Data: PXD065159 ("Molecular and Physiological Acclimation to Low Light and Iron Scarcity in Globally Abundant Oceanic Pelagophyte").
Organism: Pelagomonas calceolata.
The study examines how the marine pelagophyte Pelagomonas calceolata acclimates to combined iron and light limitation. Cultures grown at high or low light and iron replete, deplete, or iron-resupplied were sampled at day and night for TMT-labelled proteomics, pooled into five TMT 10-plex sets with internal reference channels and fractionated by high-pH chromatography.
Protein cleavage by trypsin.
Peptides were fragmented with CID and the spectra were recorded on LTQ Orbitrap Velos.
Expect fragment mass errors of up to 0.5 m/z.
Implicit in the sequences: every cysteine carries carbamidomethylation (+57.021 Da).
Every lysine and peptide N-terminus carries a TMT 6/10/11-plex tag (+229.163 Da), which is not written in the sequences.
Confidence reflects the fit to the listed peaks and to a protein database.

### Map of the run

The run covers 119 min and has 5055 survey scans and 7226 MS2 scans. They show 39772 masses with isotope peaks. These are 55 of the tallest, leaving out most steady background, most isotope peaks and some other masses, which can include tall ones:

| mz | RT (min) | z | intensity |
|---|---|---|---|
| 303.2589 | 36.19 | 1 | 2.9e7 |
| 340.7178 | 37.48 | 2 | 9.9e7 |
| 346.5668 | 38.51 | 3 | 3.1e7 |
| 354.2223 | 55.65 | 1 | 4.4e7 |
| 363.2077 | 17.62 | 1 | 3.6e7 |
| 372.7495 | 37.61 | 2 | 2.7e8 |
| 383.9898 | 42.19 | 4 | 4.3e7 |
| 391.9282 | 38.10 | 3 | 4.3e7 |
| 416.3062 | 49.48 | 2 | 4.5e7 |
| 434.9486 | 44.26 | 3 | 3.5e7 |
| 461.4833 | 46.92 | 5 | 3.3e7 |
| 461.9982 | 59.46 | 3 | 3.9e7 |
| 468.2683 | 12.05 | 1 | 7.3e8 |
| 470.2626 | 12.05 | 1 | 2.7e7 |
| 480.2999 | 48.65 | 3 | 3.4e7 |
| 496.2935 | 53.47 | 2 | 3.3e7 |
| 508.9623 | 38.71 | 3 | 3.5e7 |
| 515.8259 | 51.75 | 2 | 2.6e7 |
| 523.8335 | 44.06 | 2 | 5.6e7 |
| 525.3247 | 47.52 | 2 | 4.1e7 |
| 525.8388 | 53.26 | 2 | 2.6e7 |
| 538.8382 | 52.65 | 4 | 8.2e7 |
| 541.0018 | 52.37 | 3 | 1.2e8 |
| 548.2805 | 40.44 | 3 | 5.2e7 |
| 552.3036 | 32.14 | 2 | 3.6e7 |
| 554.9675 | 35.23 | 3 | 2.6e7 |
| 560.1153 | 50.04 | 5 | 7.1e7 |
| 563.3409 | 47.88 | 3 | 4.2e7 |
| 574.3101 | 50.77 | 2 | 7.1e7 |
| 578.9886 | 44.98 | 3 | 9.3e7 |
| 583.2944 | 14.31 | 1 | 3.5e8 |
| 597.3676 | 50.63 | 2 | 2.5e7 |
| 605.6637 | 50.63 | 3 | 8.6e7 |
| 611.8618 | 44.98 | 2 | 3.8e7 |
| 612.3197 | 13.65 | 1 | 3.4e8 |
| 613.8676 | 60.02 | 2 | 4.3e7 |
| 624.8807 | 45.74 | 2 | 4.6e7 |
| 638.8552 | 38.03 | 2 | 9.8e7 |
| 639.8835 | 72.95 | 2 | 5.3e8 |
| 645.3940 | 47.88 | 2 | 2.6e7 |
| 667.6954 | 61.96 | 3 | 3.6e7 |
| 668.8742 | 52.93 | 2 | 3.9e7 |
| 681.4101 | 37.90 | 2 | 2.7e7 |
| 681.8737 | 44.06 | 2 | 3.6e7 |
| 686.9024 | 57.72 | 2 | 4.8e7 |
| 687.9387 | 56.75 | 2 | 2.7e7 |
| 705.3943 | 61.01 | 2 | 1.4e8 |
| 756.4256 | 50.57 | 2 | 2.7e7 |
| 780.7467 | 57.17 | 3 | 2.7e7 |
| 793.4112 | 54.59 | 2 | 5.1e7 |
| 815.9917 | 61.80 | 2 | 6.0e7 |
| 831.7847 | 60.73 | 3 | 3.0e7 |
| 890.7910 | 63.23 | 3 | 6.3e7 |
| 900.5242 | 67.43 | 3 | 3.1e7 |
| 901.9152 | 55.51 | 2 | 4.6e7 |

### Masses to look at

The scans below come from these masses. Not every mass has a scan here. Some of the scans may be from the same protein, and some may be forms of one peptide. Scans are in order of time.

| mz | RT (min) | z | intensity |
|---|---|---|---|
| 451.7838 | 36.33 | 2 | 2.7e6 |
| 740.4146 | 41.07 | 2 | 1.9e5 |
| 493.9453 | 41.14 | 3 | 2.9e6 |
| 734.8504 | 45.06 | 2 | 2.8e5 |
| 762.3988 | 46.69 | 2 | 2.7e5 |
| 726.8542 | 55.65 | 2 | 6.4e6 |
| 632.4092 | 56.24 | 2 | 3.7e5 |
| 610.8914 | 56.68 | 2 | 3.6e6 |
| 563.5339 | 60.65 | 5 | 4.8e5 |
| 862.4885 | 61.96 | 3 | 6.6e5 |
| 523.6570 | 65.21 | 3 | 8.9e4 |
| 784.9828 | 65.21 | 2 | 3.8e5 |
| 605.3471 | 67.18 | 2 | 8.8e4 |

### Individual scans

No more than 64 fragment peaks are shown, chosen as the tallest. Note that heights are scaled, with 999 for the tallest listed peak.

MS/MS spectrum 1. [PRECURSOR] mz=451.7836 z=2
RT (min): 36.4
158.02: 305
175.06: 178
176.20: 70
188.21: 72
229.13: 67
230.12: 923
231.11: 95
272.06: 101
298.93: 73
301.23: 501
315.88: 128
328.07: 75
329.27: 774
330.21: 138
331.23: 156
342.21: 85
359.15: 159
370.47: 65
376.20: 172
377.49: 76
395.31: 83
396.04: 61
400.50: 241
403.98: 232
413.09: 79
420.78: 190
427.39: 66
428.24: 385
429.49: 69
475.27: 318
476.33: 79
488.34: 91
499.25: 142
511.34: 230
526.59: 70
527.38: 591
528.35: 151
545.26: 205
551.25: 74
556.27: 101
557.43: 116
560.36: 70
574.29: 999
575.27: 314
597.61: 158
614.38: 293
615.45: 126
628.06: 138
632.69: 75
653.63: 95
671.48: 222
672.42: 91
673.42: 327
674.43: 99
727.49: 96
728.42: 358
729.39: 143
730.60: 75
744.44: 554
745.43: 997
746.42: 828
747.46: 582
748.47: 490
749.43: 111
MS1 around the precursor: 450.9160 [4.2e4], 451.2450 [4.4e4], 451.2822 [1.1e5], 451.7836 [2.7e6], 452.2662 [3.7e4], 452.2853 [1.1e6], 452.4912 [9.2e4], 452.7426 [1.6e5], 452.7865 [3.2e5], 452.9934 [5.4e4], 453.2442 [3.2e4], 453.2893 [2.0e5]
Matched peaks:
m/z 175.06: y1
m/z 229.13: y5-H2O^2
m/z 301.23: a1
m/z 329.27: b1
m/z 359.15: y4-NH3
m/z 376.20: y4
m/z 428.24: b2
m/z 475.27: y5
m/z 476.33: y5 isotope
m/z 527.38: b3
m/z 528.35: b3 isotope
m/z 556.27: y6-H2O
m/z 574.29: y6
m/z 575.27: y6 isotope
m/z 614.38: b4
m/z 615.45: b4 isotope
m/z 671.48: b5
m/z 672.42: b5 isotope
m/z 728.42: b6
m/z 729.39: b6 isotope
Putative peptide: VVVSGGR (firm, 99%)
Source protein: Electron transfer flavoprotein subunit alpha (PCAL00307_LOCUS8221, A0A7S3ZST8)

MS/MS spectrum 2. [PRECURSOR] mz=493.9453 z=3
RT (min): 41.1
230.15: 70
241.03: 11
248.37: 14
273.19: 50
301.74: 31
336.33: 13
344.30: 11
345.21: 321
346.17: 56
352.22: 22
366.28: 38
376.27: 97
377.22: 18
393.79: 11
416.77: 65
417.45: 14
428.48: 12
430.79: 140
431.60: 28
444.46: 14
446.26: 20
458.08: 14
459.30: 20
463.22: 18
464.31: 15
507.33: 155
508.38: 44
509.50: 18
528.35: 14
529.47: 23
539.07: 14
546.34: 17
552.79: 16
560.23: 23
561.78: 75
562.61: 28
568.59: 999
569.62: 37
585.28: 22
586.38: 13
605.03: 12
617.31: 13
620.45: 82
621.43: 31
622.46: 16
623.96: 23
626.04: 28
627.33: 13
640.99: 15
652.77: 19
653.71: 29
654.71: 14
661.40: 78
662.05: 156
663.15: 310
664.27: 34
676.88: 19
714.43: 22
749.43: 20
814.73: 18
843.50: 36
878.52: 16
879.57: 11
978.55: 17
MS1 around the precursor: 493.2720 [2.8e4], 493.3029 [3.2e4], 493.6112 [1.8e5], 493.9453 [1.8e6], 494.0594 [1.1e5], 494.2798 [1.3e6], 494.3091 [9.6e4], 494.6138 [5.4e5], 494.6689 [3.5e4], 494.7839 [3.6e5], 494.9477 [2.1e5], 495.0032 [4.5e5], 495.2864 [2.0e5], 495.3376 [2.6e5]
Matched peaks:
m/z 345.21: b1
m/z 376.27: y1
m/z 377.22: y1 isotope
m/z 430.79: b5^2 or y5-H2O^2
m/z 507.33: y2
m/z 508.38: y2 isotope
m/z 568.59: y7^2
m/z 585.28: b3-NH3
m/z 620.45: y3
m/z 621.43: y3 isotope
m/z 749.43: y4
Putative peptide: DTREEIMK (firm, 99%)
Source protein: EF-hand domain-containing protein (PECAL_5P08970, A0A8J2SU36)

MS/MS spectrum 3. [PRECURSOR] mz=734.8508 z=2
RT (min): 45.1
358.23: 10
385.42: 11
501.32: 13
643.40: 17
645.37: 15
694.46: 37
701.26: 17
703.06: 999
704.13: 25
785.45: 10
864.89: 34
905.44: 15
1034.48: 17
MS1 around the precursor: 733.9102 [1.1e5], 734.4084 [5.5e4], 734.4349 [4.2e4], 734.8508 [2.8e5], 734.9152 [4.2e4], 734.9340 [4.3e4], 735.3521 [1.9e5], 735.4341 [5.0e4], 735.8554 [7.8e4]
Matched peaks:
m/z 358.23: b1
m/z 645.37: b4
m/z 905.44: b6
m/z 1034.48: b7
Putative peptide: QASEMEELM(+15.99)R (good, 90%)
Source protein: Uncharacterized protein (PECAL_4P08360, A0A8J2SSQ9)

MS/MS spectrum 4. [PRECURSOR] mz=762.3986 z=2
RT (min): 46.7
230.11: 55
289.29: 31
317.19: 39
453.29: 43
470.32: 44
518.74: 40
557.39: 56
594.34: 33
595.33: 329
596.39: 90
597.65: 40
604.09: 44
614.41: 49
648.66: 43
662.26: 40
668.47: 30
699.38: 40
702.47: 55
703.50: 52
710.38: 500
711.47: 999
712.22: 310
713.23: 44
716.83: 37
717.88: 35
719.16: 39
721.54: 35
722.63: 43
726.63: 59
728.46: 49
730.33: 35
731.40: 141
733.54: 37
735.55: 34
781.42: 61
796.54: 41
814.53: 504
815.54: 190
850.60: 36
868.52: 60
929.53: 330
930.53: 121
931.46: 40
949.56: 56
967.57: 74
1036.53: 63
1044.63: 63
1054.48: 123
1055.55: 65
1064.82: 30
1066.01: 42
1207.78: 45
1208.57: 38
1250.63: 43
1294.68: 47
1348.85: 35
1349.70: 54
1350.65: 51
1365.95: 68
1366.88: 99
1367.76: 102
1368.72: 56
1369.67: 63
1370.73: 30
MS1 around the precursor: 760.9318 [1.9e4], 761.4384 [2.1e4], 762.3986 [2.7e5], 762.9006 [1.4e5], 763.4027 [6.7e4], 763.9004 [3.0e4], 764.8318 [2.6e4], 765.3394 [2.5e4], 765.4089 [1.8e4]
Matched peaks:
m/z 289.29: a1
m/z 317.19: b1
m/z 453.29: y4-NH3
m/z 470.32: y4
m/z 557.39: y5
m/z 595.33: b3
m/z 596.39: b3 isotope
m/z 710.38: b4
m/z 781.42: b5
m/z 796.54: y8-H2O
m/z 814.53: y8
m/z 815.54: y8 isotope
m/z 868.52: b6
m/z 929.53: y9
m/z 930.53: y9 isotope
m/z 949.56: b7-H2O
m/z 967.57: b7
m/z 1036.53: b8-H2O
m/z 1044.63: y10
m/z 1054.48: b8
m/z 1055.55: b8 isotope
m/z 1207.78: y11
m/z 1250.63: b10
m/z 1349.70: b11
m/z 1350.65: b11 isotope
Putative peptide: SYDDASVSPVVR (firm, 99%)
Source protein: Uncharacterized protein (PCAL00307_LOCUS20225, A0A7S4A5V8)

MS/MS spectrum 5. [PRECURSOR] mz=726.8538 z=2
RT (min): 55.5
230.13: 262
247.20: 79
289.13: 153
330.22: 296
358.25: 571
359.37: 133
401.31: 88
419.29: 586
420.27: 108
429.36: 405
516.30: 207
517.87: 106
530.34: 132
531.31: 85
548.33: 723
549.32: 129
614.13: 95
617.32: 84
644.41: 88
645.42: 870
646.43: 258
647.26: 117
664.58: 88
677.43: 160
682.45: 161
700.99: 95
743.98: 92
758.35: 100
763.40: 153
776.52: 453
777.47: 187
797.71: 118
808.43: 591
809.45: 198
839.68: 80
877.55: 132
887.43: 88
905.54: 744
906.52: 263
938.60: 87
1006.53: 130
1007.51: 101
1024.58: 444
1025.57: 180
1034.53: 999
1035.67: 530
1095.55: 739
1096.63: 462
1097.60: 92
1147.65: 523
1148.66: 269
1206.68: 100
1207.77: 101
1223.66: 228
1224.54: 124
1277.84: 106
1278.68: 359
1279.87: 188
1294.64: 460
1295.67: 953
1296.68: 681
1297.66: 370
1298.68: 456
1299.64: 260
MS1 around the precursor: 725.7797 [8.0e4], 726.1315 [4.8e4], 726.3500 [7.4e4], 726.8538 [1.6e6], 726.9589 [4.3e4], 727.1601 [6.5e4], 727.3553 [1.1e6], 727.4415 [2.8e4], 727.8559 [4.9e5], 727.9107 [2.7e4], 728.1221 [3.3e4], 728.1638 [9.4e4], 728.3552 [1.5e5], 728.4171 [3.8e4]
Against scan 3, this peptide measures about 15.99 Da lighter. Recurring here: that scan's b1, b4, b6 and b7.
Matched peaks:
m/z 289.13: y2-NH3
m/z 330.22: a1 or y5-H2O^2
m/z 358.25: b1
m/z 359.37: b1 isotope
m/z 401.31: a2 or y3-H2O
m/z 419.29: y3
m/z 420.27: y3 isotope
m/z 429.36: b2
m/z 516.30: b3
m/z 530.34: y4-H2O
m/z 548.33: y4
m/z 549.32: y4 isotope
m/z 617.32: a4
m/z 645.42: b4
m/z 646.43: b4 isotope
m/z 677.43: y5
m/z 758.35: b5-H2O
m/z 776.52: b5
m/z 777.47: b5 isotope
m/z 808.43: y6
m/z 809.45: y6 isotope
m/z 877.55: a6
m/z 887.43: b6-H2O
m/z 905.54: b6
m/z 906.52: b6 isotope
m/z 1006.53: y8-H2O or a7
m/z 1024.58: y8
m/z 1025.57: y8 isotope
m/z 1034.53: b7
m/z 1035.67: b7 isotope
m/z 1095.55: y9
m/z 1096.63: y9 isotope
m/z 1147.65: b8
m/z 1148.66: b8 isotope
m/z 1278.68: b9
m/z 1279.87: b9 isotope
Putative peptide: QASEMEELMR (firm, 99%)
Source protein: Uncharacterized protein (PECAL_4P08360, A0A8J2SSQ9)

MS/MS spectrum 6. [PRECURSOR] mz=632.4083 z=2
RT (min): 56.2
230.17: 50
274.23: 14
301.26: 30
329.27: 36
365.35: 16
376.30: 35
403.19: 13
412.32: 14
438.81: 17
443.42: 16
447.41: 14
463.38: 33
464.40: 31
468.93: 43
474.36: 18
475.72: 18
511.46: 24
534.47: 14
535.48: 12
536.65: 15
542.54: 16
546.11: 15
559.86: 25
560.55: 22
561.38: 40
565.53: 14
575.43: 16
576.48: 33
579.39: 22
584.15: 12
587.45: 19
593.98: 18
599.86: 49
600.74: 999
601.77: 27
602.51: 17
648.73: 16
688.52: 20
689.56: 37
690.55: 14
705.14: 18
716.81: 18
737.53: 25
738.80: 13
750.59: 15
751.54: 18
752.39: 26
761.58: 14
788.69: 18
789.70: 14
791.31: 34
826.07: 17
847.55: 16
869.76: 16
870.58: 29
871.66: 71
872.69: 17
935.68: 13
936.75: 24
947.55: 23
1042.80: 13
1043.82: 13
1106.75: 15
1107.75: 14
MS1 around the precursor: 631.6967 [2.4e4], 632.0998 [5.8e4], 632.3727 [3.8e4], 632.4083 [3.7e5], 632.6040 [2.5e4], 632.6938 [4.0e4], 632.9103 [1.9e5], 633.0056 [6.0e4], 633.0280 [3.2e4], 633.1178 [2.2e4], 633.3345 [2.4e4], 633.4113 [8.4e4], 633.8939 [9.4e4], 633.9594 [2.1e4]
Matched peaks:
m/z 301.26: a1
m/z 329.27: b1
m/z 376.30: y1
m/z 463.38: y2
m/z 576.48: y3
m/z 688.52: b4
m/z 689.56: y4
m/z 690.55: y4 isotope
m/z 870.58: b6-H2O
Putative peptide: VM(+15.99)VLISK (good, 90%)
Source protein: Uncharacterized protein (PECAL_4P08360, A0A8J2SSQ9)

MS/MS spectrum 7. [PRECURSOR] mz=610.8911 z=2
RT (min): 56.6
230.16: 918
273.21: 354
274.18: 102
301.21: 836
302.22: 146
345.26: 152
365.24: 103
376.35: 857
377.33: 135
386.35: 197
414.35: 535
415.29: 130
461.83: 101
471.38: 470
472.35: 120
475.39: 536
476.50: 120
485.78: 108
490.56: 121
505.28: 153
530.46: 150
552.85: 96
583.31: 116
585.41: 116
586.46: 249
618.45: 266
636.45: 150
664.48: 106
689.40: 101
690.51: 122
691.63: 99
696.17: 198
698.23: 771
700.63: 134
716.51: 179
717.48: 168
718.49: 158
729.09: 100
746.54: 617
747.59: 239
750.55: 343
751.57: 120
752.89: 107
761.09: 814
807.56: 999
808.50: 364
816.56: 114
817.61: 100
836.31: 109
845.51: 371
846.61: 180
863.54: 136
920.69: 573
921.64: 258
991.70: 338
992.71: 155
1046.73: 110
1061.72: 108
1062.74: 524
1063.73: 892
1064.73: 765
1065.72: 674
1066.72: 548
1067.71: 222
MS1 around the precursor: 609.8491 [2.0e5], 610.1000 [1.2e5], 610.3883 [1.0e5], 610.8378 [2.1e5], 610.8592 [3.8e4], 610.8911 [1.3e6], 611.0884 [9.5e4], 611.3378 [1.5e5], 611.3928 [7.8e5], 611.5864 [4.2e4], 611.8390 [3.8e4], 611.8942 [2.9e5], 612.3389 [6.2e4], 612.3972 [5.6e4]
Matched peaks:
m/z 273.21: a1
m/z 301.21: b1
m/z 376.35: y1
m/z 377.33: y1 isotope
m/z 386.35: a2
m/z 414.35: b2
m/z 415.29: b2 isotope
m/z 471.38: b3
m/z 472.35: b3 isotope
m/z 475.39: y2
m/z 476.50: y2 isotope
m/z 585.41: y3-H2O
m/z 586.46: y3-NH3
m/z 618.45: b4
m/z 746.54: b5
m/z 747.59: b5 isotope
m/z 750.55: y4
m/z 751.57: y4 isotope
m/z 807.56: y5
m/z 808.50: y5 isotope
m/z 845.51: b6
m/z 846.61: b6 isotope
m/z 920.69: y6
m/z 921.64: y6 isotope
Putative peptide: ALGFQVK (firm, 98%)
Source protein: EF-hand domain-containing protein (PECAL_5P08970, A0A8J2SU36)

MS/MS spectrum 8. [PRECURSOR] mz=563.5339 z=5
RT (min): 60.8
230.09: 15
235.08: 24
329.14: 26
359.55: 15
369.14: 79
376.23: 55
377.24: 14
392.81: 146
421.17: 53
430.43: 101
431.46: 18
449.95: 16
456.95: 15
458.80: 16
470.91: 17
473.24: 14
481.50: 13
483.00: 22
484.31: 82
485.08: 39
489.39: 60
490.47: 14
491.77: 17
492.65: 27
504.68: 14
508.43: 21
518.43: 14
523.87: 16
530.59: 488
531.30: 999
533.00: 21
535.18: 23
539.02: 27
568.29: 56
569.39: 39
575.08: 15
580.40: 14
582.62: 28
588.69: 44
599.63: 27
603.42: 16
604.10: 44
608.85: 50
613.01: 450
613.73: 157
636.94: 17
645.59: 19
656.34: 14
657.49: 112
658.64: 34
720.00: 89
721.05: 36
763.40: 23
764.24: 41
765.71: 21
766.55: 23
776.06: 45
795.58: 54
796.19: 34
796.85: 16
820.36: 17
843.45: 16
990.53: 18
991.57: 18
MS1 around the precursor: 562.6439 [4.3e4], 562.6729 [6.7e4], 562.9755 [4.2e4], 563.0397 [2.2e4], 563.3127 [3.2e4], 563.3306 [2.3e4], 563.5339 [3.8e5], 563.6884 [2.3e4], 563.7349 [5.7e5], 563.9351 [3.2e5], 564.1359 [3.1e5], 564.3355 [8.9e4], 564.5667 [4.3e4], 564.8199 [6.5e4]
Matched peaks:
m/z 376.23: y1
m/z 377.24: y1 isotope
m/z 484.31: b5^2
m/z 489.39: y2
m/z 490.47: y2 isotope
m/z 530.59: b10^3
m/z 613.01: y9^2
m/z 657.49: y4
m/z 720.00: b15^3
m/z 763.40: y11^2
m/z 766.55: b3-NH3
m/z 795.58: b10^2
Putative peptide: VKPIAHAIWDPHFGEPALK (good, 90%)
Source protein: photosystem I (PCAL00307_LOCUS11630, A0A7S3ZWY2)

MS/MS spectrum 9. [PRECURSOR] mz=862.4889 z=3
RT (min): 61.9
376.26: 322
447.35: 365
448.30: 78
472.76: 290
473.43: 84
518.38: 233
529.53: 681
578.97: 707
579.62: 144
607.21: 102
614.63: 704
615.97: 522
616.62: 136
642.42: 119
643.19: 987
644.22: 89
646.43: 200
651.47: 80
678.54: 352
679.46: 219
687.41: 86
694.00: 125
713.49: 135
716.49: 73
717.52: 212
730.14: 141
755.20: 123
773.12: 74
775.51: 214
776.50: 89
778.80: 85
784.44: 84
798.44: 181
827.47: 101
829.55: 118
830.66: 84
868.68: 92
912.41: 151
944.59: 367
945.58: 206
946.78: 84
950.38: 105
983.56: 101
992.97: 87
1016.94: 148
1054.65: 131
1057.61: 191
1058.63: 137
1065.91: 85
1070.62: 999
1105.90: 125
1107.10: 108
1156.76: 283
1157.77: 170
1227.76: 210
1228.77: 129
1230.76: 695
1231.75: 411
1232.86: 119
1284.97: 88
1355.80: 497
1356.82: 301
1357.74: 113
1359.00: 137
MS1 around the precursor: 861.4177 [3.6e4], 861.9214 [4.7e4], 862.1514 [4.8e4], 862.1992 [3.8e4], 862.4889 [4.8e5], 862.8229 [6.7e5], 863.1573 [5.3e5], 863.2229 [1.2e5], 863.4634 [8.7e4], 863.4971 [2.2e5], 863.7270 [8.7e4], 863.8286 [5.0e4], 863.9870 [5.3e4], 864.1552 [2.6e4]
Matched peaks:
m/z 376.26: y1
m/z 447.35: y2
m/z 448.30: y2 isotope
m/z 473.43: y7^2
m/z 518.38: y3
m/z 529.53: b8^2
m/z 578.97: b9^2
m/z 614.63: b10^2
m/z 615.97: y10^2
m/z 643.19: b11^2
m/z 646.43: y4
m/z 651.47: y11^2
m/z 678.54: b12^2
m/z 687.41: b4
m/z 775.51: y5
m/z 776.50: y5 isotope
m/z 827.47: b6-H2O
m/z 944.59: b7
m/z 945.58: y7
m/z 946.78: y7 isotope
m/z 950.38: y18^2
m/z 1057.61: b8
m/z 1058.63: b8 isotope
m/z 1105.90: b21^2
m/z 1156.76: b9
m/z 1157.77: b9 isotope
m/z 1227.76: b10
m/z 1228.77: b10 isotope
m/z 1230.76: y10
m/z 1231.75: y10 isotope
m/z 1355.80: b12
m/z 1356.82: b12 isotope
Putative peptide: LNETSAVLVAGAPSTVAEQAAK (firm, 99%)
Source protein: Electron transfer flavoprotein subunit alpha (PCAL00307_LOCUS8221, A0A7S3ZST8)

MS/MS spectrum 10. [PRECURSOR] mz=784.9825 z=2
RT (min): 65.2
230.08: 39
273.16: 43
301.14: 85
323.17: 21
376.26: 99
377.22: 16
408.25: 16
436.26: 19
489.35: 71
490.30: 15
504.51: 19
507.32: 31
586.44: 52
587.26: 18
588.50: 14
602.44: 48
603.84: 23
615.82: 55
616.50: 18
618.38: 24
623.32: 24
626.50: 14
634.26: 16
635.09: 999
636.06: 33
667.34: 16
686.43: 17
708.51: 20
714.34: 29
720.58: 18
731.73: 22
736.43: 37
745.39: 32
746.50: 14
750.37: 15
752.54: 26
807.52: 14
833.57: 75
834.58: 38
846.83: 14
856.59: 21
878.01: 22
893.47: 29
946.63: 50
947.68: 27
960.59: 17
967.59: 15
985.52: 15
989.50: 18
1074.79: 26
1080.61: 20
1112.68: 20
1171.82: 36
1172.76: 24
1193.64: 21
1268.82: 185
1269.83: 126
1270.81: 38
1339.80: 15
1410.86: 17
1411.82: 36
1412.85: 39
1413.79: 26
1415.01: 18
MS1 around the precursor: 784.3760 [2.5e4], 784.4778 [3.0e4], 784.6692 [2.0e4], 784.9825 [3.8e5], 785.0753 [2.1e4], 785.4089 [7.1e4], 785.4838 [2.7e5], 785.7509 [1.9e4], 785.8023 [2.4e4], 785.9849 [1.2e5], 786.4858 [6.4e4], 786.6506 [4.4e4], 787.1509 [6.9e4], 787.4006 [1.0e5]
Matched peaks:
m/z 273.16: a1
m/z 301.14: b1
m/z 376.26: y1
m/z 377.22: y1 isotope
m/z 489.35: y2
m/z 490.30: y2 isotope
m/z 586.44: y8^2
m/z 602.44: y3
m/z 623.32: b4
m/z 635.09: y9^2
m/z 708.51: a5
m/z 736.43: b5
m/z 745.39: y4-NH3
m/z 746.50: y4-NH3 isotope
m/z 807.52: b6
m/z 833.57: y5
m/z 834.58: y5 isotope
m/z 946.63: y6
m/z 947.68: y6 isotope
m/z 1074.79: y7
m/z 1080.61: b8
m/z 1171.82: y8
m/z 1172.76: y8 isotope
m/z 1193.64: b9
m/z 1268.82: y9
m/z 1269.83: y9 isotope
Putative peptide: APPQLACLLK (firm, 99%)
Source protein: EF-hand domain-containing protein (PECAL_4P26360, A0A8J2SMK7)

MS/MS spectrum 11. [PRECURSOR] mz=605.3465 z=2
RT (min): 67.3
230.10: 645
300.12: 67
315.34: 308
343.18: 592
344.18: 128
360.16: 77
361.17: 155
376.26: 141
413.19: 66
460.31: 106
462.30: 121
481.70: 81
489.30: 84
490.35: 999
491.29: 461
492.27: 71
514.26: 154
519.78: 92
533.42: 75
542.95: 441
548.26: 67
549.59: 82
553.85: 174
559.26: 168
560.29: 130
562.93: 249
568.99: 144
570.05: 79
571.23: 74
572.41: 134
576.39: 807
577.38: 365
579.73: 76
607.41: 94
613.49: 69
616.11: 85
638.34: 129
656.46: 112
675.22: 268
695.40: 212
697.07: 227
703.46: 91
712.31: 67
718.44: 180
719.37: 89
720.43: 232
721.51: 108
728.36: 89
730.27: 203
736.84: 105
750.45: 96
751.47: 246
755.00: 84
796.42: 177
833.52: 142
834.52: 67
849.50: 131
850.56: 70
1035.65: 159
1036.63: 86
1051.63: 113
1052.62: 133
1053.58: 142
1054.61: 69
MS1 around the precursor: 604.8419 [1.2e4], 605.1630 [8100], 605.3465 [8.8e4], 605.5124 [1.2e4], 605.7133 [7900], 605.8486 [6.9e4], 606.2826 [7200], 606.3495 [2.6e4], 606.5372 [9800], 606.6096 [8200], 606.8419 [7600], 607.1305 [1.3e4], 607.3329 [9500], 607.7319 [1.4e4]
Matched peaks:
m/z 360.16: y3-NH3
m/z 361.17: b1
m/z 460.31: b2
m/z 490.35: y4
m/z 607.41: b3
m/z 720.43: b4
m/z 721.51: b4 isotope
m/z 750.45: y6
m/z 833.52: b5
m/z 834.52: b5 isotope
m/z 849.50: y7
m/z 850.56: y7 isotope
m/z 1035.65: b7
m/z 1036.63: b7 isotope
Putative peptide: MVFLLSDR (good, 90%)
Source protein: NUC153 domain-containing protein (PECAL_4P02570, A0A8J2SJK5)

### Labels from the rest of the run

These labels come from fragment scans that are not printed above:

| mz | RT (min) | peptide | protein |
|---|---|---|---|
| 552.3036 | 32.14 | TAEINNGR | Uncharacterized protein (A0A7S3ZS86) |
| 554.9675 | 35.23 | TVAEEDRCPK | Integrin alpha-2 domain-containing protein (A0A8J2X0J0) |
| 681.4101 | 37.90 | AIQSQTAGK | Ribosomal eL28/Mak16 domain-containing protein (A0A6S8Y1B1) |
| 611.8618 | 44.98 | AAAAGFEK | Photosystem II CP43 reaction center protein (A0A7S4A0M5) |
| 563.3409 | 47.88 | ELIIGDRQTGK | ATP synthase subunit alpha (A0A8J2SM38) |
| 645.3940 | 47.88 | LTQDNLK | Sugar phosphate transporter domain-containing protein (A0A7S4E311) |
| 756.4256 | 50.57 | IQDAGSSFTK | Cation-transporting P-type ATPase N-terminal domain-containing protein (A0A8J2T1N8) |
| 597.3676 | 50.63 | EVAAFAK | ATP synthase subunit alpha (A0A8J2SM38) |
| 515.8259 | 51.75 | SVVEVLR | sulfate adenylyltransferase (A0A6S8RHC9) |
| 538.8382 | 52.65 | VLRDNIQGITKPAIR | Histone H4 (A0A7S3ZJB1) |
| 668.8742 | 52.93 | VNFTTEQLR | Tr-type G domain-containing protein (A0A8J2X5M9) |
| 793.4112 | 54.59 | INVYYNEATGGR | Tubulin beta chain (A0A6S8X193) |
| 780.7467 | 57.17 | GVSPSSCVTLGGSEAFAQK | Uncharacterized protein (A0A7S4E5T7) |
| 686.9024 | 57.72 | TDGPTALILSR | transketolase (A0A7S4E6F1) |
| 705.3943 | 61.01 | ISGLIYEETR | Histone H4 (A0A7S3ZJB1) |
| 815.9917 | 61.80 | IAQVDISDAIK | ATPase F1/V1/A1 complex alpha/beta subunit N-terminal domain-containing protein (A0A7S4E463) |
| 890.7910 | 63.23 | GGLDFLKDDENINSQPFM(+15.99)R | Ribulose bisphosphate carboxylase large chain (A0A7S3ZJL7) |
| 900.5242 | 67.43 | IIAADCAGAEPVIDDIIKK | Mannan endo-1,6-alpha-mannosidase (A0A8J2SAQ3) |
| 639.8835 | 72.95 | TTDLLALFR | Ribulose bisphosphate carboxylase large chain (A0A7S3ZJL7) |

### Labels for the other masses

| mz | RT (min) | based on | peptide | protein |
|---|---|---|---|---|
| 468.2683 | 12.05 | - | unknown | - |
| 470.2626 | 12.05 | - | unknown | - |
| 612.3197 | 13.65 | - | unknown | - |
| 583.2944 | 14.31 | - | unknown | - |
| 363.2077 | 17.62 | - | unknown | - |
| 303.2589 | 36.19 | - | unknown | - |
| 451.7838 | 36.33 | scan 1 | VVVSGGR | Electron transfer flavoprotein subunit alpha (A0A7S3ZST8) |
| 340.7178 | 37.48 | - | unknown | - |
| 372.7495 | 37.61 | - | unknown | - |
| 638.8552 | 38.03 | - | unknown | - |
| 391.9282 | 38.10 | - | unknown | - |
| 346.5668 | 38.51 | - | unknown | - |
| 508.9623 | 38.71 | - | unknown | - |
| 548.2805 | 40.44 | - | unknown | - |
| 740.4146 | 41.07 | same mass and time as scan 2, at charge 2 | DTREEIMK | EF-hand domain-containing protein (A0A8J2SU36) |
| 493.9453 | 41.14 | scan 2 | DTREEIMK | EF-hand domain-containing protein (A0A8J2SU36) |
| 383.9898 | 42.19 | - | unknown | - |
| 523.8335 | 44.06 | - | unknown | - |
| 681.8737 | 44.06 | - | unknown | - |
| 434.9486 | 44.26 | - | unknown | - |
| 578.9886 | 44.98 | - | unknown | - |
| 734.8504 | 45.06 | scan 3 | QASEMEELM(+15.99)R | Uncharacterized protein (A0A8J2SSQ9) |
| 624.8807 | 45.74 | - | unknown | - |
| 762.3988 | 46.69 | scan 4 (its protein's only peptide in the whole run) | SYDDASVSPVVR | Uncharacterized protein (A0A7S4A5V8) (rests on one peptide) |
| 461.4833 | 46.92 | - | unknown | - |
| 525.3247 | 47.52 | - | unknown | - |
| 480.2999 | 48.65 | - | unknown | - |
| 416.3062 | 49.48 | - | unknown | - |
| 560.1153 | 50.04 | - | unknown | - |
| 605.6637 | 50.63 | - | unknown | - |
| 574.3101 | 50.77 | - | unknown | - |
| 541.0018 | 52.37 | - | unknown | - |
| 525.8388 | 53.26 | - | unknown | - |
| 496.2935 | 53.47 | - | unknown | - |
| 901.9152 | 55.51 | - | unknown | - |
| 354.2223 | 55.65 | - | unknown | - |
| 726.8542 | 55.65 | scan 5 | QASEMEELMR | Uncharacterized protein (A0A8J2SSQ9) |
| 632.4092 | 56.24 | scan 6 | VM(+15.99)VLISK | Uncharacterized protein (A0A8J2SSQ9) |
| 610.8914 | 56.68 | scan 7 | ALGFQVK | EF-hand domain-containing protein (A0A8J2SU36) |
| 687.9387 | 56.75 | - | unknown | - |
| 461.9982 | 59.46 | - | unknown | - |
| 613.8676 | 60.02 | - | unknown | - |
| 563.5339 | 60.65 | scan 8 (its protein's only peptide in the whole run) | VKPIAHAIWDPHFGEPALK | photosystem I (A0A7S3ZWY2) (rests on one peptide) |
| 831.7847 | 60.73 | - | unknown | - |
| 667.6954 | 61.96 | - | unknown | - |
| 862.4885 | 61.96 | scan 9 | LNETSAVLVAGAPSTVAEQAAK | Electron transfer flavoprotein subunit alpha (A0A7S3ZST8) |
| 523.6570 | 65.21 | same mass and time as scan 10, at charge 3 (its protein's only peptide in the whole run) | APPQLACLLK | EF-hand domain-containing protein (A0A8J2SMK7) (rests on one peptide) |
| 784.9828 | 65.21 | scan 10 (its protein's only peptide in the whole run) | APPQLACLLK | EF-hand domain-containing protein (A0A8J2SMK7) (rests on one peptide) |
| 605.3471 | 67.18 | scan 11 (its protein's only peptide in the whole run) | MVFLLSDR | NUC153 domain-containing protein (A0A8J2SJK5) (rests on one peptide) |

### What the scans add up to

- Scans 1 and 9: 2 peptides of Electron transfer flavoprotein subunit alpha (PCAL00307_LOCUS8221, A0A7S3ZST8). These scans cover residues 45-66 and 208-214 of its 321 residues.
- Scans 2 and 7: 2 peptides of EF-hand domain-containing protein (PECAL_5P08970, A0A8J2SU36). These scans cover residues 62-68 and 104-111 of its 187 residues.
- Scans 3, 5 and 6: 2 peptides of Uncharacterized protein (PECAL_4P08360, A0A8J2SSQ9). These scans cover residues 73-82 and 86-92 of its 330 residues.